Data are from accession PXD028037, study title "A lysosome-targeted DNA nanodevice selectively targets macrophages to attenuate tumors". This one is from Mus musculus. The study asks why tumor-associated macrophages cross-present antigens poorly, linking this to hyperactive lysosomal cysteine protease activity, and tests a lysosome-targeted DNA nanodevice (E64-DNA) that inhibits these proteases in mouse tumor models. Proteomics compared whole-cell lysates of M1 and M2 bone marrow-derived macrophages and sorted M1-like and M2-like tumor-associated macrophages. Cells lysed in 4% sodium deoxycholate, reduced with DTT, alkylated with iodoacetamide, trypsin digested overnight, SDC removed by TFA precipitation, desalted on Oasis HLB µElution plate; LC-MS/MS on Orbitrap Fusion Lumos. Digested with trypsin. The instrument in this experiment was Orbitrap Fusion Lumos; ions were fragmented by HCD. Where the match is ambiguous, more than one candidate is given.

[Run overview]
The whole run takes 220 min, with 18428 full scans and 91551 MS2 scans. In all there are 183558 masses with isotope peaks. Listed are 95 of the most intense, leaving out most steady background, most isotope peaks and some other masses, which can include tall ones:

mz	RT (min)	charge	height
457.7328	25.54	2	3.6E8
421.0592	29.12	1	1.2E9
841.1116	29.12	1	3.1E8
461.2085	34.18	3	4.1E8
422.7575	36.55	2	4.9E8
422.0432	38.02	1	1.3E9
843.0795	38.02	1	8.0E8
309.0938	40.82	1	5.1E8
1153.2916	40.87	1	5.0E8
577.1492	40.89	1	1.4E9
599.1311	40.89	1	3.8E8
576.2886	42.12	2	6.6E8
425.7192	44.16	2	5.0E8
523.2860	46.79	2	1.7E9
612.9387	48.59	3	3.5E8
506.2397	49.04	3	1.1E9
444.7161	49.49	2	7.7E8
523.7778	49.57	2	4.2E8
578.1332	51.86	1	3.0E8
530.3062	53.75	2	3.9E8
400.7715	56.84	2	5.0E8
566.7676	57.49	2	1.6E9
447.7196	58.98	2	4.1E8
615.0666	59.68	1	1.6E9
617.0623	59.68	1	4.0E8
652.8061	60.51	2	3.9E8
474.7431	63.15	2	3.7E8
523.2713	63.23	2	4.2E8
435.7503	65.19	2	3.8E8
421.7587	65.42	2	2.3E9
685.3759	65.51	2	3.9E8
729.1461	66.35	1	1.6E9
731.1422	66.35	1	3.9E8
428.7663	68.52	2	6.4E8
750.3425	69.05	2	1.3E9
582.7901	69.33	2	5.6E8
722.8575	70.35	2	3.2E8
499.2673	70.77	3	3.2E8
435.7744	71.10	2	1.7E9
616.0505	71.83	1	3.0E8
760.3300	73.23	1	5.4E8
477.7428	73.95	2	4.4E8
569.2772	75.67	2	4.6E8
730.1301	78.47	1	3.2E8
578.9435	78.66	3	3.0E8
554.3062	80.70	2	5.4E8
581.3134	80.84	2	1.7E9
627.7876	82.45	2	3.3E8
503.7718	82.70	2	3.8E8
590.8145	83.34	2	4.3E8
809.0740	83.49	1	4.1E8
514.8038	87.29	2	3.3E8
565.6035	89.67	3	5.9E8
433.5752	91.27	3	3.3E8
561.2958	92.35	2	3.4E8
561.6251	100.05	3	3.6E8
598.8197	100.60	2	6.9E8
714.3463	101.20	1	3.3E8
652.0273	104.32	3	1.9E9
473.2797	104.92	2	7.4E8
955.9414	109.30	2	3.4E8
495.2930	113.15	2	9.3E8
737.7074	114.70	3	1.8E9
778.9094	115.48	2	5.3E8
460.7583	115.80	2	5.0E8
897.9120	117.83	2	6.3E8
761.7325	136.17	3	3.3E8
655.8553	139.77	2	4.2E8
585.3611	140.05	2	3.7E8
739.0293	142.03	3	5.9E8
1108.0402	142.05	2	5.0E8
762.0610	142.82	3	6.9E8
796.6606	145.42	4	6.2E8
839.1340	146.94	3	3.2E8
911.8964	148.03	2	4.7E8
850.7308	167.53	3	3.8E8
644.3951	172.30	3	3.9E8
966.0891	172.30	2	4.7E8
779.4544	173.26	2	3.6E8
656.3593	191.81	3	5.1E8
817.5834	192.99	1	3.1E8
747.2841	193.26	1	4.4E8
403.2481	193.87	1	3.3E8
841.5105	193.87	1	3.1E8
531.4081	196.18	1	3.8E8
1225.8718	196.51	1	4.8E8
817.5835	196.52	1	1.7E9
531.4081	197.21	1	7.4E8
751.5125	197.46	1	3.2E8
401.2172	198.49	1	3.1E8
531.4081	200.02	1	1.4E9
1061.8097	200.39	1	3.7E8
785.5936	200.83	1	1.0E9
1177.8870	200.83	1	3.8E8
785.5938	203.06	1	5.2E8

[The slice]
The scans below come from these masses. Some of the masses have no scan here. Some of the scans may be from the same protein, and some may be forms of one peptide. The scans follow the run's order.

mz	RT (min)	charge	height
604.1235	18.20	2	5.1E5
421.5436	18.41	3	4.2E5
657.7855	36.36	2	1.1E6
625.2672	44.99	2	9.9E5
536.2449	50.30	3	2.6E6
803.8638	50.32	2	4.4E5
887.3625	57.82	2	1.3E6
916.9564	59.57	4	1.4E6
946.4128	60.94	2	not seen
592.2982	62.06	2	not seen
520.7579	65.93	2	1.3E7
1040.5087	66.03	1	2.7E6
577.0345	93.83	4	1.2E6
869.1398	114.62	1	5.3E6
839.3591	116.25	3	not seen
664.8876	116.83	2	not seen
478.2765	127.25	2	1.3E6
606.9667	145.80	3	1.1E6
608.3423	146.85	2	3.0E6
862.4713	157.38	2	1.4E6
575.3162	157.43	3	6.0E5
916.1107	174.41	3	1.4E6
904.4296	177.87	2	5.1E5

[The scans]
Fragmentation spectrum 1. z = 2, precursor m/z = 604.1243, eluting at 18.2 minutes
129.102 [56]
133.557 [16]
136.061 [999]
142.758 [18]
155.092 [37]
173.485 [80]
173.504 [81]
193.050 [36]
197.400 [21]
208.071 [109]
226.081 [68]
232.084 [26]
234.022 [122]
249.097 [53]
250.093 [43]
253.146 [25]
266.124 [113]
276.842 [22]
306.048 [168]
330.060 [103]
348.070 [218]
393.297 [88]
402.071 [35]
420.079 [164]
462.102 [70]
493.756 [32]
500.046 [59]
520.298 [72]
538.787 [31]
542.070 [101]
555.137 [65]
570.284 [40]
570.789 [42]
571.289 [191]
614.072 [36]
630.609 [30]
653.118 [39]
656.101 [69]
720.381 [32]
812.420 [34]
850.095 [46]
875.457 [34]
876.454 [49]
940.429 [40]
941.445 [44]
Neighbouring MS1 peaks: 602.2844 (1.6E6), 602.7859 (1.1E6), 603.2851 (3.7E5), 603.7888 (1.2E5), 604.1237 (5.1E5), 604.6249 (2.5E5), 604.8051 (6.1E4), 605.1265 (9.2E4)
Peak assignments: none
Peptide call: not identified

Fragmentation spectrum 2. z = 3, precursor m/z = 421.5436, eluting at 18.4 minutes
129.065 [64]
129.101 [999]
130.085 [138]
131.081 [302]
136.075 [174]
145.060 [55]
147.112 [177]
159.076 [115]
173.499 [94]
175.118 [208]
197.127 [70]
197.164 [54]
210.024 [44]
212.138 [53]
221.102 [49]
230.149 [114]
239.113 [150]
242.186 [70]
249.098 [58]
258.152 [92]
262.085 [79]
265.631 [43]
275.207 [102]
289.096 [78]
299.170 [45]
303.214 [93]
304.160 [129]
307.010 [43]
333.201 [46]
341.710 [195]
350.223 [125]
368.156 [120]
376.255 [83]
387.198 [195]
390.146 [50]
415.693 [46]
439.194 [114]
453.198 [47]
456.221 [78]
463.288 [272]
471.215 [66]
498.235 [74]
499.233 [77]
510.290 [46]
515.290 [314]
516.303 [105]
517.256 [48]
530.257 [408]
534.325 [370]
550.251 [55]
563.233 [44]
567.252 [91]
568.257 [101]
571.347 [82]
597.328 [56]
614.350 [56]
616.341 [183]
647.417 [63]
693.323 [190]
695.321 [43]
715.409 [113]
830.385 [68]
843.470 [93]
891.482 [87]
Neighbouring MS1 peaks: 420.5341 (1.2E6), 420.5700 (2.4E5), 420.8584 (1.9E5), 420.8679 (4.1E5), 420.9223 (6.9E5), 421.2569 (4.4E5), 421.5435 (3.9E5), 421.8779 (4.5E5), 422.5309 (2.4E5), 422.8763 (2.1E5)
Peak assignments:
129.101  y_1-H2O
130.085  y_1-NH3
131.081  a_2
147.112  y_1
159.076  b_2
258.152  y_4++
303.214  y_2
390.146  internal TC[Carbamidomethyl]Q
515.290  y_4
550.251  b_10-NH3++
616.341  y_5
715.409  y_6
843.470  y_7
Peptide call: SATC[Carbamidomethyl]QVTPDRK 99%
Source protein: Stabilin-1 (Stab1, Q8R4Y4)

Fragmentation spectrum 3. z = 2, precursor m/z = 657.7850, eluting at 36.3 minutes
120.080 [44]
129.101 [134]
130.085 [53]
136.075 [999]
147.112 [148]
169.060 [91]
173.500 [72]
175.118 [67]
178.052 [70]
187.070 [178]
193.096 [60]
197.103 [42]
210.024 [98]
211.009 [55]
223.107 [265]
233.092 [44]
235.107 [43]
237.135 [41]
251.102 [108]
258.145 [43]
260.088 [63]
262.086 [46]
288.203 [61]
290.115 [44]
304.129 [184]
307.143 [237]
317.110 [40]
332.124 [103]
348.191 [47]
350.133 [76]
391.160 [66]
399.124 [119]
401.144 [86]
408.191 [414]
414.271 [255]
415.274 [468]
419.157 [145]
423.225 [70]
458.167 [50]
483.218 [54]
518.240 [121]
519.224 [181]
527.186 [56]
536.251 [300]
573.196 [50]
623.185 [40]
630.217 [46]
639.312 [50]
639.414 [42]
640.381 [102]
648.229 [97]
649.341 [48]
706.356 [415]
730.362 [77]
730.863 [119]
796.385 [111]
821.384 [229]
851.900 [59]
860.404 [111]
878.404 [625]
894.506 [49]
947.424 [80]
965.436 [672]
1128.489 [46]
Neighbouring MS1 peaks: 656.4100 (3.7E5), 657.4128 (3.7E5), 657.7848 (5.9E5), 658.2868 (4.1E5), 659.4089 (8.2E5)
Peak assignments:
129.101  y_1-H2O
130.085  y_1-NH3
136.075  imm. Y
147.112  y_1
169.060  b_2-H2O
187.070  b_2
223.107  internal YS-CO
233.092  internal YS-H2O
251.102  internal YS
260.088  internal SGD
262.086  internal TC[Carbamidomethyl]
290.115  y_2-NH3
307.143  y_2
317.110  internal SGDG
332.124  b_3-H2O
350.133  b_3
391.160  y_3-NH3
408.191  y_3
419.157  b_4-H2O
483.218  y_9++
518.240  y_4-H2O
519.224  y_4-NH3
536.251  y_4
648.229  b_7-H2O
649.341  y_5
706.356  y_6
821.384  y_7
860.404  y_8-H2O
878.404  y_8
947.424  y_9-H2O
965.436  y_9
1128.489  y_10
Peptide call: EGYSGDGIQTC[Carbamidomethyl]K 99%
Source protein: Stabilin-1 (Stab1, Q8R4Y4)

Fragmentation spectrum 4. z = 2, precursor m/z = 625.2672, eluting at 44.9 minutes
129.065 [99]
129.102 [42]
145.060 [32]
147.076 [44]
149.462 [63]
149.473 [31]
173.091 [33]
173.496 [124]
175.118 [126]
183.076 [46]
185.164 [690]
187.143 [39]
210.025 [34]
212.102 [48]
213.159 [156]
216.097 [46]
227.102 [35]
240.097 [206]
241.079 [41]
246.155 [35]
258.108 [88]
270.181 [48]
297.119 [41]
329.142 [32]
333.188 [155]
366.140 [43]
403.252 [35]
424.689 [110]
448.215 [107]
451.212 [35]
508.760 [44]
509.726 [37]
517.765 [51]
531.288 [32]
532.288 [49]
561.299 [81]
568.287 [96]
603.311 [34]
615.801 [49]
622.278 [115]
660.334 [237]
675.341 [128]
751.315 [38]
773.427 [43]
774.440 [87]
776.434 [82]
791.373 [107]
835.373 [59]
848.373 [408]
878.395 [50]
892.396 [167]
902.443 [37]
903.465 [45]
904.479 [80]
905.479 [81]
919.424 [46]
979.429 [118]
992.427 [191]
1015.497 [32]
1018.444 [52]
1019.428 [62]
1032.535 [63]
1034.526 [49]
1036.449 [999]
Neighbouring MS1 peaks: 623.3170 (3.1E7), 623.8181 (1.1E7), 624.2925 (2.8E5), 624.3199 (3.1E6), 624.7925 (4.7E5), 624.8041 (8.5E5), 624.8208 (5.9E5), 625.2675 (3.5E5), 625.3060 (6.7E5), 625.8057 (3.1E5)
Peak assignments:
175.118  y_1
240.097  b_2-H2O
241.079  b_2-NH3
258.108  b_2
297.119  b_3-H2O
424.689  y_6++
622.278  y_4
751.315  y_5
848.373  y_6
992.427  y_8
Peptide call: EQGSPETC[Carbamidomethyl]WR 99%
Source protein: Stabilin-1 (Stab1, Q8R4Y4)
Apparently also in the isolation window: VIGSGC[Carbamidomethyl]NLDSAR, charge 2, m/z 624.80; its peaks: b_2 213.159, y_2 246.155, b_3 270.181, y_3 333.188, y_4 448.215, y_5 561.299, y_6 675.341, y_7 835.373, y_8 892.396, y_9 979.429, y_10 1036.449

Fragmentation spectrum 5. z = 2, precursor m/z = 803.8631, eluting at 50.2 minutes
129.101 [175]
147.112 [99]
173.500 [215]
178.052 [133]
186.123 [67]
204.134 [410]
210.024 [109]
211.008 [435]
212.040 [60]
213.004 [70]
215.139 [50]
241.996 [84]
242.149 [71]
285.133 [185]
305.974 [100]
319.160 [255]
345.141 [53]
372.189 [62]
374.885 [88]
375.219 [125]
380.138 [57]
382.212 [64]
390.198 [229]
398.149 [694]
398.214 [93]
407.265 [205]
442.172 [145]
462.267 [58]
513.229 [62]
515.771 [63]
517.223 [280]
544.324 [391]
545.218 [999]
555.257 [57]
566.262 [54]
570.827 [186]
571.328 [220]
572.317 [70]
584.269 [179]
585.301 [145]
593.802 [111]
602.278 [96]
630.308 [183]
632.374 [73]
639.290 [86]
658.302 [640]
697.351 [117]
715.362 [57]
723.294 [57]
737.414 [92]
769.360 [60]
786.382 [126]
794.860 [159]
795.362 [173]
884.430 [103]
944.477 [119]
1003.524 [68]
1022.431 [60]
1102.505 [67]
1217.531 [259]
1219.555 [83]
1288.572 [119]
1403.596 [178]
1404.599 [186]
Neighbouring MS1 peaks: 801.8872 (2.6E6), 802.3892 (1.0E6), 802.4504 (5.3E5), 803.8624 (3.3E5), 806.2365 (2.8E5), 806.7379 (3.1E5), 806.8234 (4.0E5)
Peak assignments:
129.101  y_1-H2O
147.112  y_1
186.123  y_2-H2O
204.134  y_2
319.160  y_3
372.189  y_4-H2O
390.198  y_4
585.301  b_5
723.294  y_7
794.860  parent-H2O++
795.362  parent-H2O++ 13C
884.430  b_8
1022.431  y_10
1102.505  b_10
1217.531  b_11
1288.572  b_12
1403.596  b_13
1404.599  b_13 13C
Peptide call: LGREEPAMSMDAN[Deamidated]GK 99%
Source protein: Coatomer subunit beta' (Copb2, O55029)

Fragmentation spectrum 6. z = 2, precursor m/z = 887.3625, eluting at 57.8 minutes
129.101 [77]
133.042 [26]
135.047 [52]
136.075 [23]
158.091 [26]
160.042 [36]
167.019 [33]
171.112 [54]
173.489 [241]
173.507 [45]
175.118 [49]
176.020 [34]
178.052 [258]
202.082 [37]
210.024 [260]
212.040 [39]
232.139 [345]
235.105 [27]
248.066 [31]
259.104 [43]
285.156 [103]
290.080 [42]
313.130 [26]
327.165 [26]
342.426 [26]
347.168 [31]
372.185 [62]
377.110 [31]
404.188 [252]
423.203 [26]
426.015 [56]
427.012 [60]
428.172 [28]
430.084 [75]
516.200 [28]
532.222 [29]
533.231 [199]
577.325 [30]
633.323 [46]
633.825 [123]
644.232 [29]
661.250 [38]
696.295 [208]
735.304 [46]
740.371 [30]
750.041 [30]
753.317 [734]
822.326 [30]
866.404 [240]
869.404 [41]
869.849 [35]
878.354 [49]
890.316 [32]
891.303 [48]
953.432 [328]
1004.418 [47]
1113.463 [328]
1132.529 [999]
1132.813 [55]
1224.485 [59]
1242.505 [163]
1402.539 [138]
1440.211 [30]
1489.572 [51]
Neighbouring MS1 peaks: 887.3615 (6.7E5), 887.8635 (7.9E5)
Peak assignments:
133.042  imm. C(cam)
136.075  imm. Y
158.091  y_1-NH3
171.112  b_2
175.118  y_1
202.082  internal NS
232.139  y_2
259.104  internal GNS
285.156  b_3
290.080  internal C[Carbamidomethyl]E
347.168  y_3
372.185  b_4
377.110  internal SC[Carbamidomethyl]E
404.188  y_4
516.200  y_5-NH3
532.222  b_5
533.231  y_5
644.232  b_6-NH3
696.295  y_6
735.304  y_7-H2O
753.317  y_7
866.404  y_8
878.354  parent-H2O++
890.316  b_8-H2O
891.303  b_8-NH3
953.432  y_9
1113.463  y_10
1242.505  y_11
1402.539  y_12
1489.572  y_13
Peptide call: LGNSC[Carbamidomethyl]EC[Carbamidomethyl]SLGYEGDGR 99%
Source protein: Stabilin-1 (Stab1, Q8R4Y4)

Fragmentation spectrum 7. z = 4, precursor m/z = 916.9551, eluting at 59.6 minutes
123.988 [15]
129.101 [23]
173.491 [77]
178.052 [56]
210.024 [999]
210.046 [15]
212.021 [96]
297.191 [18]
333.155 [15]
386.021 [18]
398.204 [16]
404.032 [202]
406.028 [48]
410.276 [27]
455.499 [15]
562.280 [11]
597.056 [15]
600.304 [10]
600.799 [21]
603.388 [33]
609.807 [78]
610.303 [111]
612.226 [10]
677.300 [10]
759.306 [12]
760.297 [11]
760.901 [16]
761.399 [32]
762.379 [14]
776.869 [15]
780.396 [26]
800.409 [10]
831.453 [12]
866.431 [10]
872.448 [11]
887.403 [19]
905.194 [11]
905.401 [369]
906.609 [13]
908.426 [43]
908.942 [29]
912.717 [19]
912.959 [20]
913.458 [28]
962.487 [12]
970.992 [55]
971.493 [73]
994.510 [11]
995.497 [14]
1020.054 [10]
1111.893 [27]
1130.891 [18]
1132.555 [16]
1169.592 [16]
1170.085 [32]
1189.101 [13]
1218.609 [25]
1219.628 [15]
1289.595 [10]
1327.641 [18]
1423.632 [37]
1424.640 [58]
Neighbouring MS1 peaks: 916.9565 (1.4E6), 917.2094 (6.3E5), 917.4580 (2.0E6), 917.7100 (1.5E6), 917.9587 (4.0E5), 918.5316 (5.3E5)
Peak assignments:
129.101  y_1-H2O
333.155  b_3
872.448  y_7
913.458  y_17-H2O++
962.487  y_18-NH3++
970.992  y_18++
971.493  y_18++ 13C
1169.592  y_22++
1170.085  y_22++ 13C
1327.641  b_12
Peptide call: GFQPSRPTAQQEPDGKPASSPVIMASQTTHKEEK 60%
Source protein: Coatomer subunit beta' (Copb2, O55029), if the peptide is right

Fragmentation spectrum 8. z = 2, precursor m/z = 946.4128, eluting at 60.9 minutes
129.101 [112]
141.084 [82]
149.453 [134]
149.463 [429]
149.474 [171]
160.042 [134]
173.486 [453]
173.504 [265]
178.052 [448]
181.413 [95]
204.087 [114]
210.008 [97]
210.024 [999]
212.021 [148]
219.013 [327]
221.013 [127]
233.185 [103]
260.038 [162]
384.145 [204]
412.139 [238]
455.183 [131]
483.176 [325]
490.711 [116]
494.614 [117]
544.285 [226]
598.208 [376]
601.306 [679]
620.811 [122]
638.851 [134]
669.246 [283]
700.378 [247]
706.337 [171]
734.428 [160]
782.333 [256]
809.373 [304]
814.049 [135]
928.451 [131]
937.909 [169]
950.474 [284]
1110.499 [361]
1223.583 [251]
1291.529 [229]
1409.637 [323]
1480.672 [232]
Peak assignments:
384.145  a_4
412.139  b_4
455.183  a_5
483.176  b_5
544.285  y_5
598.208  b_6
601.306  y_6
669.246  b_7
700.378  y_7
782.333  b_8
809.373  y_15++
937.909  parent-NH3++
950.474  y_9
1110.499  y_10
1223.583  y_11
1291.529  b_12
1409.637  y_13
1480.672  y_14
Peptide call: GGC[Carbamidomethyl]HADALC[Carbamidomethyl]SYVGPGQSR 99%
Source protein: Stabilin-1 (Stab1, Q8R4Y4)

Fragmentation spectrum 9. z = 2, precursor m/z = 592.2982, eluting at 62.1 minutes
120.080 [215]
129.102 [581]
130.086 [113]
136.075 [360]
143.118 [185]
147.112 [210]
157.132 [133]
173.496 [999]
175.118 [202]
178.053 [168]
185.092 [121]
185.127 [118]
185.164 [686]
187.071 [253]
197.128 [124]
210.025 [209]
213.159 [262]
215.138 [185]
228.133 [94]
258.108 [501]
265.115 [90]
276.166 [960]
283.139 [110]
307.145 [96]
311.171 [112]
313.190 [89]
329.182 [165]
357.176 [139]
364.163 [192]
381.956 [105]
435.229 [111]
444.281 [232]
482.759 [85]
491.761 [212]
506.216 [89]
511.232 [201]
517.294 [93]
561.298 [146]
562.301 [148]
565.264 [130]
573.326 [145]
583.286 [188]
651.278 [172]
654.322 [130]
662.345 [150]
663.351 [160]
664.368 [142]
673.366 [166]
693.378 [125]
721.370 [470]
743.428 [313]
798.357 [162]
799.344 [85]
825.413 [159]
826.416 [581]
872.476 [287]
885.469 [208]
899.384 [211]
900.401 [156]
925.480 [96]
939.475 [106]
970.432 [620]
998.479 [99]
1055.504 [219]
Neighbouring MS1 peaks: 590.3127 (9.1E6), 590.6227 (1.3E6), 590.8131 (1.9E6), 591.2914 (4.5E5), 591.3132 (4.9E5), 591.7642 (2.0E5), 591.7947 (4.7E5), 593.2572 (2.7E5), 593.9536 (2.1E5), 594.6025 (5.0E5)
Peak assignments:
120.080  imm. F
129.102  y_1-H2O
130.086  y_1-NH3
136.075  imm. Y
147.112  y_1
283.139  b_3-NH3
307.145  y_2
364.163  y_3
511.232  y_4
583.286  parent-H2O++
673.366  b_6
721.370  y_6
998.479  y_8
1055.504  y_9
Peptide call: KGNYPLFGC[Carbamidomethyl]K 99%
Source protein: mRNA cap guanine-N(7) methyltransferase (Rnmt, Q9D0L8)

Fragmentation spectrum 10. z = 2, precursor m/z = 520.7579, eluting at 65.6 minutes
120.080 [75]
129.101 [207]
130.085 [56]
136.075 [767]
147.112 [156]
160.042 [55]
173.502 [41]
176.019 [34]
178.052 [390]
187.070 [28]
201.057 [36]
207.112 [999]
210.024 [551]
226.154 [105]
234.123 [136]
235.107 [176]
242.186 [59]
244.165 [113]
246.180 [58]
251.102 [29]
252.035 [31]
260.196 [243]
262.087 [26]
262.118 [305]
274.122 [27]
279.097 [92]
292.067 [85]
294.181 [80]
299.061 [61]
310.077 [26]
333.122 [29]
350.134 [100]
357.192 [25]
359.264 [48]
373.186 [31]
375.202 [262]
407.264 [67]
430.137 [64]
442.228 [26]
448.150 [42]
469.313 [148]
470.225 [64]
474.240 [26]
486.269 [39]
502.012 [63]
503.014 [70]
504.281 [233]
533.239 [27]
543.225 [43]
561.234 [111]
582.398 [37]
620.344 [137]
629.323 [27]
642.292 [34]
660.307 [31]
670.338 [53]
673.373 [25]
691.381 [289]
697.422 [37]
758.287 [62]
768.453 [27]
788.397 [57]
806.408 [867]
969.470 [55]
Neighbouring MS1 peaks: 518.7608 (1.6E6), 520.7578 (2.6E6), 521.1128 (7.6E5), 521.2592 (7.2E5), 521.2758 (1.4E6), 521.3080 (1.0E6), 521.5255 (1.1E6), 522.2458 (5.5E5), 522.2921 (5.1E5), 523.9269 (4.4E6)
Peak assignments:
129.101  y_1-H2O
130.085  y_1-NH3
136.075  imm. Y
147.112  y_1
187.070  internal DA
207.112  a_2
235.107  b_2
246.180  y_2
251.102  internal YD-CO
262.087  internal TC[Carbamidomethyl]
274.122  internal C[Carbamidomethyl]L
279.097  internal YD
333.122  internal ATC[Carbamidomethyl]
350.134  b_3
359.264  y_3
448.150  internal DATC[Carbamidomethyl]
474.240  internal TC[Carbamidomethyl]LV
620.344  y_5
673.373  y_6-H2O
691.381  y_6
788.397  y_7-H2O
806.408  y_7
969.470  y_8
Peptide call: AYDATC[Carbamidomethyl]LVK 99%
Source protein: S-formylglutathione hydrolase (Esd, Q9R0P3)

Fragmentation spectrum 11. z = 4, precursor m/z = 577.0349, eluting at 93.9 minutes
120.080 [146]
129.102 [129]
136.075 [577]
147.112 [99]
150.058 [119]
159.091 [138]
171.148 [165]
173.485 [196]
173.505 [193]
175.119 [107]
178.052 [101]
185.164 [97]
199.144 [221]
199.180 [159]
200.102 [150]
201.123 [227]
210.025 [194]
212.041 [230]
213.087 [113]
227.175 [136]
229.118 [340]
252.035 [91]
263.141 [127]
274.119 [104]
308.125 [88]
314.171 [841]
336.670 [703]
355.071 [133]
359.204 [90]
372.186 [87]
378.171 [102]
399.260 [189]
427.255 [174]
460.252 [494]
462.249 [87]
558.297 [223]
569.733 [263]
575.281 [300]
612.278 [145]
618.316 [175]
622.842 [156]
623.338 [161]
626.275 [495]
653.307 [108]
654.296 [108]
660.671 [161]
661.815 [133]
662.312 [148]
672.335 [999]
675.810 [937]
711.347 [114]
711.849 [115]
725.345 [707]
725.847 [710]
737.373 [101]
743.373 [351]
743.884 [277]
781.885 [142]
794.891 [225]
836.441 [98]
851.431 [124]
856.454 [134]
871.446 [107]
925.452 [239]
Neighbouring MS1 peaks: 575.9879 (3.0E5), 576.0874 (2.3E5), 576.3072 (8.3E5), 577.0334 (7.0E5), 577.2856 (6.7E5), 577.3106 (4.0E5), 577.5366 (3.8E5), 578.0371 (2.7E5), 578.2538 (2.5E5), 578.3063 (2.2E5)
Peak assignments:
136.075  imm. Y
171.148  internal VV-CO
175.119  y_1
199.144  internal VV
200.102  internal QA
213.087  internal PD
308.125  b_3
336.670  y_6++
359.204  y_3
372.186  y_7++
460.252  y_4
569.733  b_11++
575.281  y_5
626.275  b_12++
672.335  y_6
675.810  b_13++
725.345  b_14++
725.847  b_14++ 13C
743.373  y_7
781.885  b_15++
856.454  y_8
871.446  y_17++
Peptide call: SGYQQAASEHGLVVIAPDTSPR + a sodium ion in place of a proton (+21.982 Da) (site open) 90%
Source protein: S-formylglutathione hydrolase (Esd, Q9R0P3)

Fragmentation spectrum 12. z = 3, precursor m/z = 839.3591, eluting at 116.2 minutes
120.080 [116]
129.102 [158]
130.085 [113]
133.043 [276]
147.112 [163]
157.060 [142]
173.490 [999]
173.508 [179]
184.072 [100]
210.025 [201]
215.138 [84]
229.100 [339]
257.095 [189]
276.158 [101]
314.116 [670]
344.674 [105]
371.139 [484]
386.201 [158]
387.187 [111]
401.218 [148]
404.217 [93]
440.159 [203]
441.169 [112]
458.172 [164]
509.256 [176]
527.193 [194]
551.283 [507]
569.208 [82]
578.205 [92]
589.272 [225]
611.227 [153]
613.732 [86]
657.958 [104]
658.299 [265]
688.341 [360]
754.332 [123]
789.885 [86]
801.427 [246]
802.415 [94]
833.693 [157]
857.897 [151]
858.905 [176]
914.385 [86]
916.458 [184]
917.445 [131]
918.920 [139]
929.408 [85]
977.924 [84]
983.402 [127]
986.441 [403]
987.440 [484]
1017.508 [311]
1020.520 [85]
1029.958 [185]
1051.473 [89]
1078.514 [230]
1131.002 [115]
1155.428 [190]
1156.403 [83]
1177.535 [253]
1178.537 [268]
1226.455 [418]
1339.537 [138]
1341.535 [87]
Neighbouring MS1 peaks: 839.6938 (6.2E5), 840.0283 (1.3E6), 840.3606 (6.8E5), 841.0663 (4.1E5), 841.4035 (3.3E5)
Peak assignments:
120.080  imm. F
129.102  y_1-H2O
130.085  y_1-NH3
133.043  imm. C(cam)
147.112  y_1
229.100  a_2
257.095  b_2
276.158  y_2
314.116  b_3
344.674  y_5++
371.139  b_4
386.201  y_3-H2O
387.187  y_3-NH3
401.218  y_6++
404.217  y_3
440.159  b_5-H2O
458.172  b_5
509.256  y_8++
527.193  b_6-H2O
551.283  y_4
569.208  b_11-H2O++
578.205  b_11++
589.272  y_9++
611.227  internal PC[Carbamidomethyl]HTD
613.732  b_12++
688.341  y_5
801.427  y_6
833.693  parent-NH3+++
857.897  y_14++
916.458  y_7
929.408  y_15-NH3++
977.924  y_16-NH3++
983.402  b_18++
986.441  y_16++
1017.508  y_8
1029.958  y_17++
1155.428  b_11
1177.535  y_9
1178.537  y_21-NH3++
1226.455  b_12
1339.537  b_13
Peptide call: C[Pyro-carbamidomethyl]LGGSSPC[Carbamidomethyl]HTDALC[Carbamidomethyl]TDLHFQEK 75%
Source protein: Stabilin-1 (Stab1, Q8R4Y4), if the peptide is right

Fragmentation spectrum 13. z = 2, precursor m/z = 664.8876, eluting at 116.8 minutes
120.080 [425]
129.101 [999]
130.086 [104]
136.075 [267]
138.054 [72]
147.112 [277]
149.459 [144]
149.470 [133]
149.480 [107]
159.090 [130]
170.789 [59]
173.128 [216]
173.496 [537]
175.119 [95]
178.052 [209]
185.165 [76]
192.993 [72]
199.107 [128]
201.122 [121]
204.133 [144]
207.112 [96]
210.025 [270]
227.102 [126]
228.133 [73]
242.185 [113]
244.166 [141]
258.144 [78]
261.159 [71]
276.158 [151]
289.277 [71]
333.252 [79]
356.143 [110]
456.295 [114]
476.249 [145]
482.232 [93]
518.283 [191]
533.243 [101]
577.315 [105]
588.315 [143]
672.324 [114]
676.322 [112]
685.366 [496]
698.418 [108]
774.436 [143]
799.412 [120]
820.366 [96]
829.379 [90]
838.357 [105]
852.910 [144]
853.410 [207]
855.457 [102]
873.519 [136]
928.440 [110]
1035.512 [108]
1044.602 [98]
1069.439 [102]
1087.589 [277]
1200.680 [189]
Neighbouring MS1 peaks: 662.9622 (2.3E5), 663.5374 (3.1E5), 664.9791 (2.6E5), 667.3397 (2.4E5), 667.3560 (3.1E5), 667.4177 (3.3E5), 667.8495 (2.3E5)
Peak assignments:
129.101  y_1-H2O
130.086  y_1-NH3
147.112  y_1
242.185  b_2
258.144  y_2-H2O
276.158  y_2
518.283  y_4
698.418  b_6
1087.589  y_9
1200.680  y_10
Peptide call: KLDVEIILEEK 99%
Source protein: mRNA cap guanine-N(7) methyltransferase (Rnmt, Q9D0L8)

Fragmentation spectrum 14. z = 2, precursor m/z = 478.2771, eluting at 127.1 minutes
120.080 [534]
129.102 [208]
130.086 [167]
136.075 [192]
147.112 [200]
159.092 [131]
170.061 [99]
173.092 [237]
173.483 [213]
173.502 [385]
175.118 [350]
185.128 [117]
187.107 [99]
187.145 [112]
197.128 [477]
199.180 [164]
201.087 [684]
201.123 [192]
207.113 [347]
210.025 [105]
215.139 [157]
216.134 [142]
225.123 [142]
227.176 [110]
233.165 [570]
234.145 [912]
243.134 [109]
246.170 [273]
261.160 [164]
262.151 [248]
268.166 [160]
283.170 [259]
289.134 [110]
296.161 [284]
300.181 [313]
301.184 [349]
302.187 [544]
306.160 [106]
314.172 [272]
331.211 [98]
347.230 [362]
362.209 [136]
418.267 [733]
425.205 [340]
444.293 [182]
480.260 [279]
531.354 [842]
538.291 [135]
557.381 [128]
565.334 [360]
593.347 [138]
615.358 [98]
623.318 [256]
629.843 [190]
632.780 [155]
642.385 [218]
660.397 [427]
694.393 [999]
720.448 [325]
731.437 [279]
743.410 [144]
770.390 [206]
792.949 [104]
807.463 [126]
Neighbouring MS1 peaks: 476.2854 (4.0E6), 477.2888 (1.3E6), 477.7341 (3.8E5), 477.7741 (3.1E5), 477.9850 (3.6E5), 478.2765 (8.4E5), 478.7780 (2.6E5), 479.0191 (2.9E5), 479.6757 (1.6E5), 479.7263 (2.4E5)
Peak assignments:
129.102  y_1-H2O
130.086  y_1-NH3
147.112  y_1
197.128  a_2
201.123  y_4-NH3++
207.113  b_2-H2O
216.134  y_2-H2O
225.123  b_2
234.145  y_2
268.166  a_3
296.161  b_3
314.172  internal LAE
347.230  y_3
418.267  y_4
425.205  b_4
531.354  y_5
538.291  b_5
642.385  y_6-H2O
660.397  y_6
731.437  y_7
Peptide call: [Gln->pyro-Glu]-QLAELAISK 99%
Source protein: Coatomer subunit beta' (Copb2, O55029)
Apparently also in the isolation window: FITIFGTR, charge 2, m/z 477.77; its peaks: y_1 175.118, b_2 261.160, b_3 362.209, y_4 480.260, y_5 593.347, y_6 694.393

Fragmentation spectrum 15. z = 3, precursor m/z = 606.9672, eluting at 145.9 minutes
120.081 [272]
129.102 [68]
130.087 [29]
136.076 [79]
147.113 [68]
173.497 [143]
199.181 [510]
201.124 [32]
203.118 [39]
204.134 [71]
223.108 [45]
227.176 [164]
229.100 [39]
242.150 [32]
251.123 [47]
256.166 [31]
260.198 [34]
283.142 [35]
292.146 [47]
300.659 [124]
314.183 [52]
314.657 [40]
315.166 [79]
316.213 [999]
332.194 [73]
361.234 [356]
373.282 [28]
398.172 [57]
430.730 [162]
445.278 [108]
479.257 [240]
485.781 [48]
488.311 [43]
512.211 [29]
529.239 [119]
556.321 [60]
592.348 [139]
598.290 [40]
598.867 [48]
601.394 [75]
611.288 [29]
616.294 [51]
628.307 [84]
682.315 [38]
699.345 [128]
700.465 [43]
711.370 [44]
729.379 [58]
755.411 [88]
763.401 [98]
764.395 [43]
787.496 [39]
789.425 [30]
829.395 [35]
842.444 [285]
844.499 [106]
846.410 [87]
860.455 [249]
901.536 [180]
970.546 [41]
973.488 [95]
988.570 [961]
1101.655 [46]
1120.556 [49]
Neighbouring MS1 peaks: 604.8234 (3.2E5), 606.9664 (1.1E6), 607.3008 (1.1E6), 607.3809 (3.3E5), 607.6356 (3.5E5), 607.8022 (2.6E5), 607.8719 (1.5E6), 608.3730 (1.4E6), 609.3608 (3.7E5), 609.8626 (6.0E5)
Peak assignments:
120.081  imm. F
129.102  y_1-H2O
130.087  y_1-NH3
136.076  imm. Y
147.113  y_1
204.134  y_2
283.142  b_3-H2O
314.183  y_3-H2O
314.657  b_6++
315.166  y_3-NH3
332.194  y_3
398.172  b_4-NH3
445.278  y_4
512.211  b_5-NH3
529.239  b_5
592.348  y_5
628.307  b_6
682.315  b_7-NH3
699.345  b_7
755.411  y_6
842.444  y_7
846.410  b_8
973.488  y_8
1120.556  y_9
Peptide call: DGKNNVAFMSYFLQGK 99%
Source protein: Coatomer subunit beta' (Copb2, O55029)
Apparently also in the isolation window: LLSGGSVLDIIK, charge 2, m/z 607.87; its peaks: b_2 227.176, y_2 260.198, y_3 373.282, y_4 488.311, y_5 601.394, y_6 700.465, y_7 787.496, y_9 901.536, y_10 988.570, y_11 1101.655

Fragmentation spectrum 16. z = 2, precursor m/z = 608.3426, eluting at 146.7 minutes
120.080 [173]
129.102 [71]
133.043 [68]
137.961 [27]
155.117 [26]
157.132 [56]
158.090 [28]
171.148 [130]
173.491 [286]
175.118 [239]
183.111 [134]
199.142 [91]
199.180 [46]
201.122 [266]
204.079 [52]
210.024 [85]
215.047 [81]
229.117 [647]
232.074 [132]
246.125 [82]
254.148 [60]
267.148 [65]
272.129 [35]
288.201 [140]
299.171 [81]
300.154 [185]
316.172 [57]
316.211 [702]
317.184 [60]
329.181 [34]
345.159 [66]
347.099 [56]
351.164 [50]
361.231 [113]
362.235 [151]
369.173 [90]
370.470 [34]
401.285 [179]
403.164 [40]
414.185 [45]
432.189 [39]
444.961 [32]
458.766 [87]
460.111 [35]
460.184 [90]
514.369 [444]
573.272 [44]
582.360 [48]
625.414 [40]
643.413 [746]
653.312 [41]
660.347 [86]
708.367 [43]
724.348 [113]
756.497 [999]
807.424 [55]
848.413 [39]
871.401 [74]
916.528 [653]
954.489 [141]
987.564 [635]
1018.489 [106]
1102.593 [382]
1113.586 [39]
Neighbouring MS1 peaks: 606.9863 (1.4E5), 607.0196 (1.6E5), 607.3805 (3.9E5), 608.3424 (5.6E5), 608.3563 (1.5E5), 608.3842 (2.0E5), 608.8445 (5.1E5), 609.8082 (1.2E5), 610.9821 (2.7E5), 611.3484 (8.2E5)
Peak assignments:
133.043  imm. C(cam)
158.090  y_1-NH3
175.118  y_1
201.122  a_2
204.079  internal AC[Carbamidomethyl]-CO
229.117  b_2
232.074  internal AC[Carbamidomethyl]
288.201  y_2
300.154  b_3
345.159  internal AC[Carbamidomethyl]L
347.099  internal DAC[Carbamidomethyl]
401.285  y_3
403.164  internal C[Carbamidomethyl]LE
432.189  a_4
458.766  y_7++
460.184  b_4
514.369  y_4
573.272  b_5
643.413  y_5
756.497  y_6
916.528  y_7
987.564  y_8
1102.593  y_9
Peptide call: LDAC[Carbamidomethyl]LELLIR 99%
Source protein: Coatomer subunit beta' (Copb2, O55029)

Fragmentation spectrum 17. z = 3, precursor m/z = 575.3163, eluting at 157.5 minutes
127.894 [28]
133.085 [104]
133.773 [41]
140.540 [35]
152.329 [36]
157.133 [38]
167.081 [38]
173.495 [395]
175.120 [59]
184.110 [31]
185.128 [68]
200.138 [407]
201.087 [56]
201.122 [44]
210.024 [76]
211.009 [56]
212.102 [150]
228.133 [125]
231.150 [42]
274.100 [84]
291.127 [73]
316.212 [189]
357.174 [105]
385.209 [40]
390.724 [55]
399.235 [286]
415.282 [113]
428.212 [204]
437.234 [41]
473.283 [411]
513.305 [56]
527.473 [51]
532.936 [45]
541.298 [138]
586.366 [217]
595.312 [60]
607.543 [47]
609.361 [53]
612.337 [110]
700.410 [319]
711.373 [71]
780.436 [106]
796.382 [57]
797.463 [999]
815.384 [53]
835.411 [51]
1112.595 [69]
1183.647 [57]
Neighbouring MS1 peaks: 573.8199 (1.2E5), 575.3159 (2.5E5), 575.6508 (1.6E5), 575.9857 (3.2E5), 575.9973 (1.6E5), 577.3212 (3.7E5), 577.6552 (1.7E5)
Peak assignments:
157.133  internal AL-CO
175.120  y_1
184.110  internal PN-CO
185.128  internal AL
200.138  a_2
201.087  internal EA
212.102  internal PN
228.133  b_2
357.174  b_3
385.209  internal EALA
390.724  y_7-NH3++
399.235  y_7++
428.212  b_4
473.283  y_4
513.305  a_5
541.298  b_5
586.366  y_5
595.312  b_6-NH3
612.337  b_6
700.410  y_6
780.436  y_7-NH3
796.382  b_8-H2O
797.463  y_7
1112.595  y_10
1183.647  y_11
Peptide call: NIEALASDLPNLGQLR 99%
Source protein: Stabilin-1 (Stab1, Q8R4Y4)

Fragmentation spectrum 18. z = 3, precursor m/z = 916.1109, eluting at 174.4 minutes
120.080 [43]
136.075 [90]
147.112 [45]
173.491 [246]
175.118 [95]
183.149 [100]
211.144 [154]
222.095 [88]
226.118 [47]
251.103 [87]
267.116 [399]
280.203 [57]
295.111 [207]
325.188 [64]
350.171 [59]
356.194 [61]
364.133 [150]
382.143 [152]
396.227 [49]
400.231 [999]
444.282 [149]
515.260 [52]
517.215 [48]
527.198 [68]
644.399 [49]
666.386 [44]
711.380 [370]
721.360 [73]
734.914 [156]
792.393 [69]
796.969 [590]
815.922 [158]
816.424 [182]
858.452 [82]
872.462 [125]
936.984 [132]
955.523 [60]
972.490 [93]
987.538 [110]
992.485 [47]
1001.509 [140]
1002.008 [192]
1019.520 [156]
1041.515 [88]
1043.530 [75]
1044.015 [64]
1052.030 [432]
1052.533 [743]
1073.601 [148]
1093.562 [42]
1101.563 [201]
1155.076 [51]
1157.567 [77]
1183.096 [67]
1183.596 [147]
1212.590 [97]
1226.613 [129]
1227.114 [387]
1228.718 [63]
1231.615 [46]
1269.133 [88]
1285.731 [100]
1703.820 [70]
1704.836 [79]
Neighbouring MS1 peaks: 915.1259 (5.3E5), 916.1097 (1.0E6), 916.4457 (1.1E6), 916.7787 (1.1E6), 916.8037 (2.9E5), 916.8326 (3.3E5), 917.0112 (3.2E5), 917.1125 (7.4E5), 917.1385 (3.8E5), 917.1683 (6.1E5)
Peak assignments: none
Peptide call: no reliable match

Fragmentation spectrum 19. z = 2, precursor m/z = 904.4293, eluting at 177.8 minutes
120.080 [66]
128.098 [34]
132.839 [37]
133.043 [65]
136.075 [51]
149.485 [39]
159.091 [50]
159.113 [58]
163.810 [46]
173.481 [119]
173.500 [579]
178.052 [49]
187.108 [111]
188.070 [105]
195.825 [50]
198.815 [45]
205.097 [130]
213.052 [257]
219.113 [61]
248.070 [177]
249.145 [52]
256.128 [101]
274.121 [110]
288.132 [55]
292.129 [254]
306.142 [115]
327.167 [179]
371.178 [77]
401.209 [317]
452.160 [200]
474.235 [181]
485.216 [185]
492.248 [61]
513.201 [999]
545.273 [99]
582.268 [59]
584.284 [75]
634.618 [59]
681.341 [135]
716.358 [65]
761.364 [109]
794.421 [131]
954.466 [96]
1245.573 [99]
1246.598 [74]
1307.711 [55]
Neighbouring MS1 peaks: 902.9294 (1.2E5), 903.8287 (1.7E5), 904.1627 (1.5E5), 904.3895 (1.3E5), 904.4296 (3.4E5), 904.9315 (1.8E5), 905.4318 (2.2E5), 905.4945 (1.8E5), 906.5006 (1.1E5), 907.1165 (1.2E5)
Peak assignments:
120.080  imm. F
133.043  imm. C(cam)
159.091  imm. W
159.113  a_2
187.108  b_2
205.097  y_1
256.128  b_3-H2O
274.121  y_2-H2O
288.132  internal SAF-H2O
292.129  y_2
306.142  internal SAF
327.167  b_4-H2O
452.160  y_3
474.235  b_5-H2O
485.216  internal PIC[Carbamidomethyl]N
492.248  b_5
545.273  b_6-H2O
582.268  internal PIC[Carbamidomethyl]NP
681.341  internal PIC[Carbamidomethyl]NPV
761.364  y_6
1245.573  y_10
Peptide call: SVSAFAPIC[Carbamidomethyl]NPVLC[Carbamidomethyl]SW 90%
Source protein: S-formylglutathione hydrolase (Esd, Q9R0P3)

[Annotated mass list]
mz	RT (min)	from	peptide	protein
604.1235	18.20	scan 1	unknown	-
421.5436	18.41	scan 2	SATC[Carbamidomethyl]QVTPDRK	Stab1
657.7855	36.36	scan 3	EGYSGDGIQTC[Carbamidomethyl]K	Stab1
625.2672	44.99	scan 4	EQGSPETC[Carbamidomethyl]WR	Stab1
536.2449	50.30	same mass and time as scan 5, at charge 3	LGREEPAMSMDAN[Deamidated]GK	Copb2
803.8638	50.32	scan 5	LGREEPAMSMDAN[Deamidated]GK	Copb2
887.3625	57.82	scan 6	LGNSC[Carbamidomethyl]EC[Carbamidomethyl]SLGYEGDGR	Stab1
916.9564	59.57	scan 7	GFQPSRPTAQQEPDGKPASSPVIMASQTTHKEEK (uncertain)	Copb2, if the peptide is right
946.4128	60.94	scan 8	GGC[Carbamidomethyl]HADALC[Carbamidomethyl]SYVGPGQSR	Stab1
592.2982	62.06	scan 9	KGNYPLFGC[Carbamidomethyl]K	Rnmt
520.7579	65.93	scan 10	AYDATC[Carbamidomethyl]LVK	Esd
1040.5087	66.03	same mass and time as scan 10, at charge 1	AYDATC[Carbamidomethyl]LVK	Esd
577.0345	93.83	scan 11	SGYQQAASEHGLVVIAPDTSPR plus a sodium ion in place of a proton (+21.982 Da), site not determined	Esd
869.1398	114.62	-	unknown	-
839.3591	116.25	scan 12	C[Pyro-carbamidomethyl]LGGSSPC[Carbamidomethyl]HTDALC[Carbamidomethyl]TDLHFQEK (uncertain)	Stab1, if the peptide is right
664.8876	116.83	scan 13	KLDVEIILEEK	Rnmt
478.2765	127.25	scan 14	[Gln->pyro-Glu]-QLAELAISK	Copb2
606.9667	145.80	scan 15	DGKNNVAFMSYFLQGK	Copb2
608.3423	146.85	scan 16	LDAC[Carbamidomethyl]LELLIR	Copb2
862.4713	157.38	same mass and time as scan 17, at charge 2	NIEALASDLPNLGQLR	Stab1
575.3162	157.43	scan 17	NIEALASDLPNLGQLR	Stab1
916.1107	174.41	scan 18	unknown	-
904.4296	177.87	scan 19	SVSAFAPIC[Carbamidomethyl]NPVLC[Carbamidomethyl]SW	Esd

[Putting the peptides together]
- Scans 2, 3, 4, 6, 8 and 17: 6 peptides of Stabilin-1 (Stab1, Q8R4Y4). These scans cover residues 330-340, 915-932, 1529-1540, 1803-1818, 1902-1911 and 2072-2087 of its 2571 residues. Scan 12 may belong here too.
- Scans 5, 14, 15 and 16: 4 peptides of Coatomer subunit beta' (Copb2, O55029). These scans cover residues 299-313, 672-680 and 722-747 of its 905 residues. Scan 7 may belong here too.
- Scans 9 and 13: 2 peptides of mRNA cap guanine-N(7) methyltransferase (Rnmt, Q9D0L8). These scans cover residues 70-80 and 337-346 of its 465 residues.
- Scans 10, 11 and 19: 3 peptides of S-formylglutathione hydrolase (Esd, Q9R0P3). These scans cover residues 65-86, 168-183 and 201-209 of its 282 residues.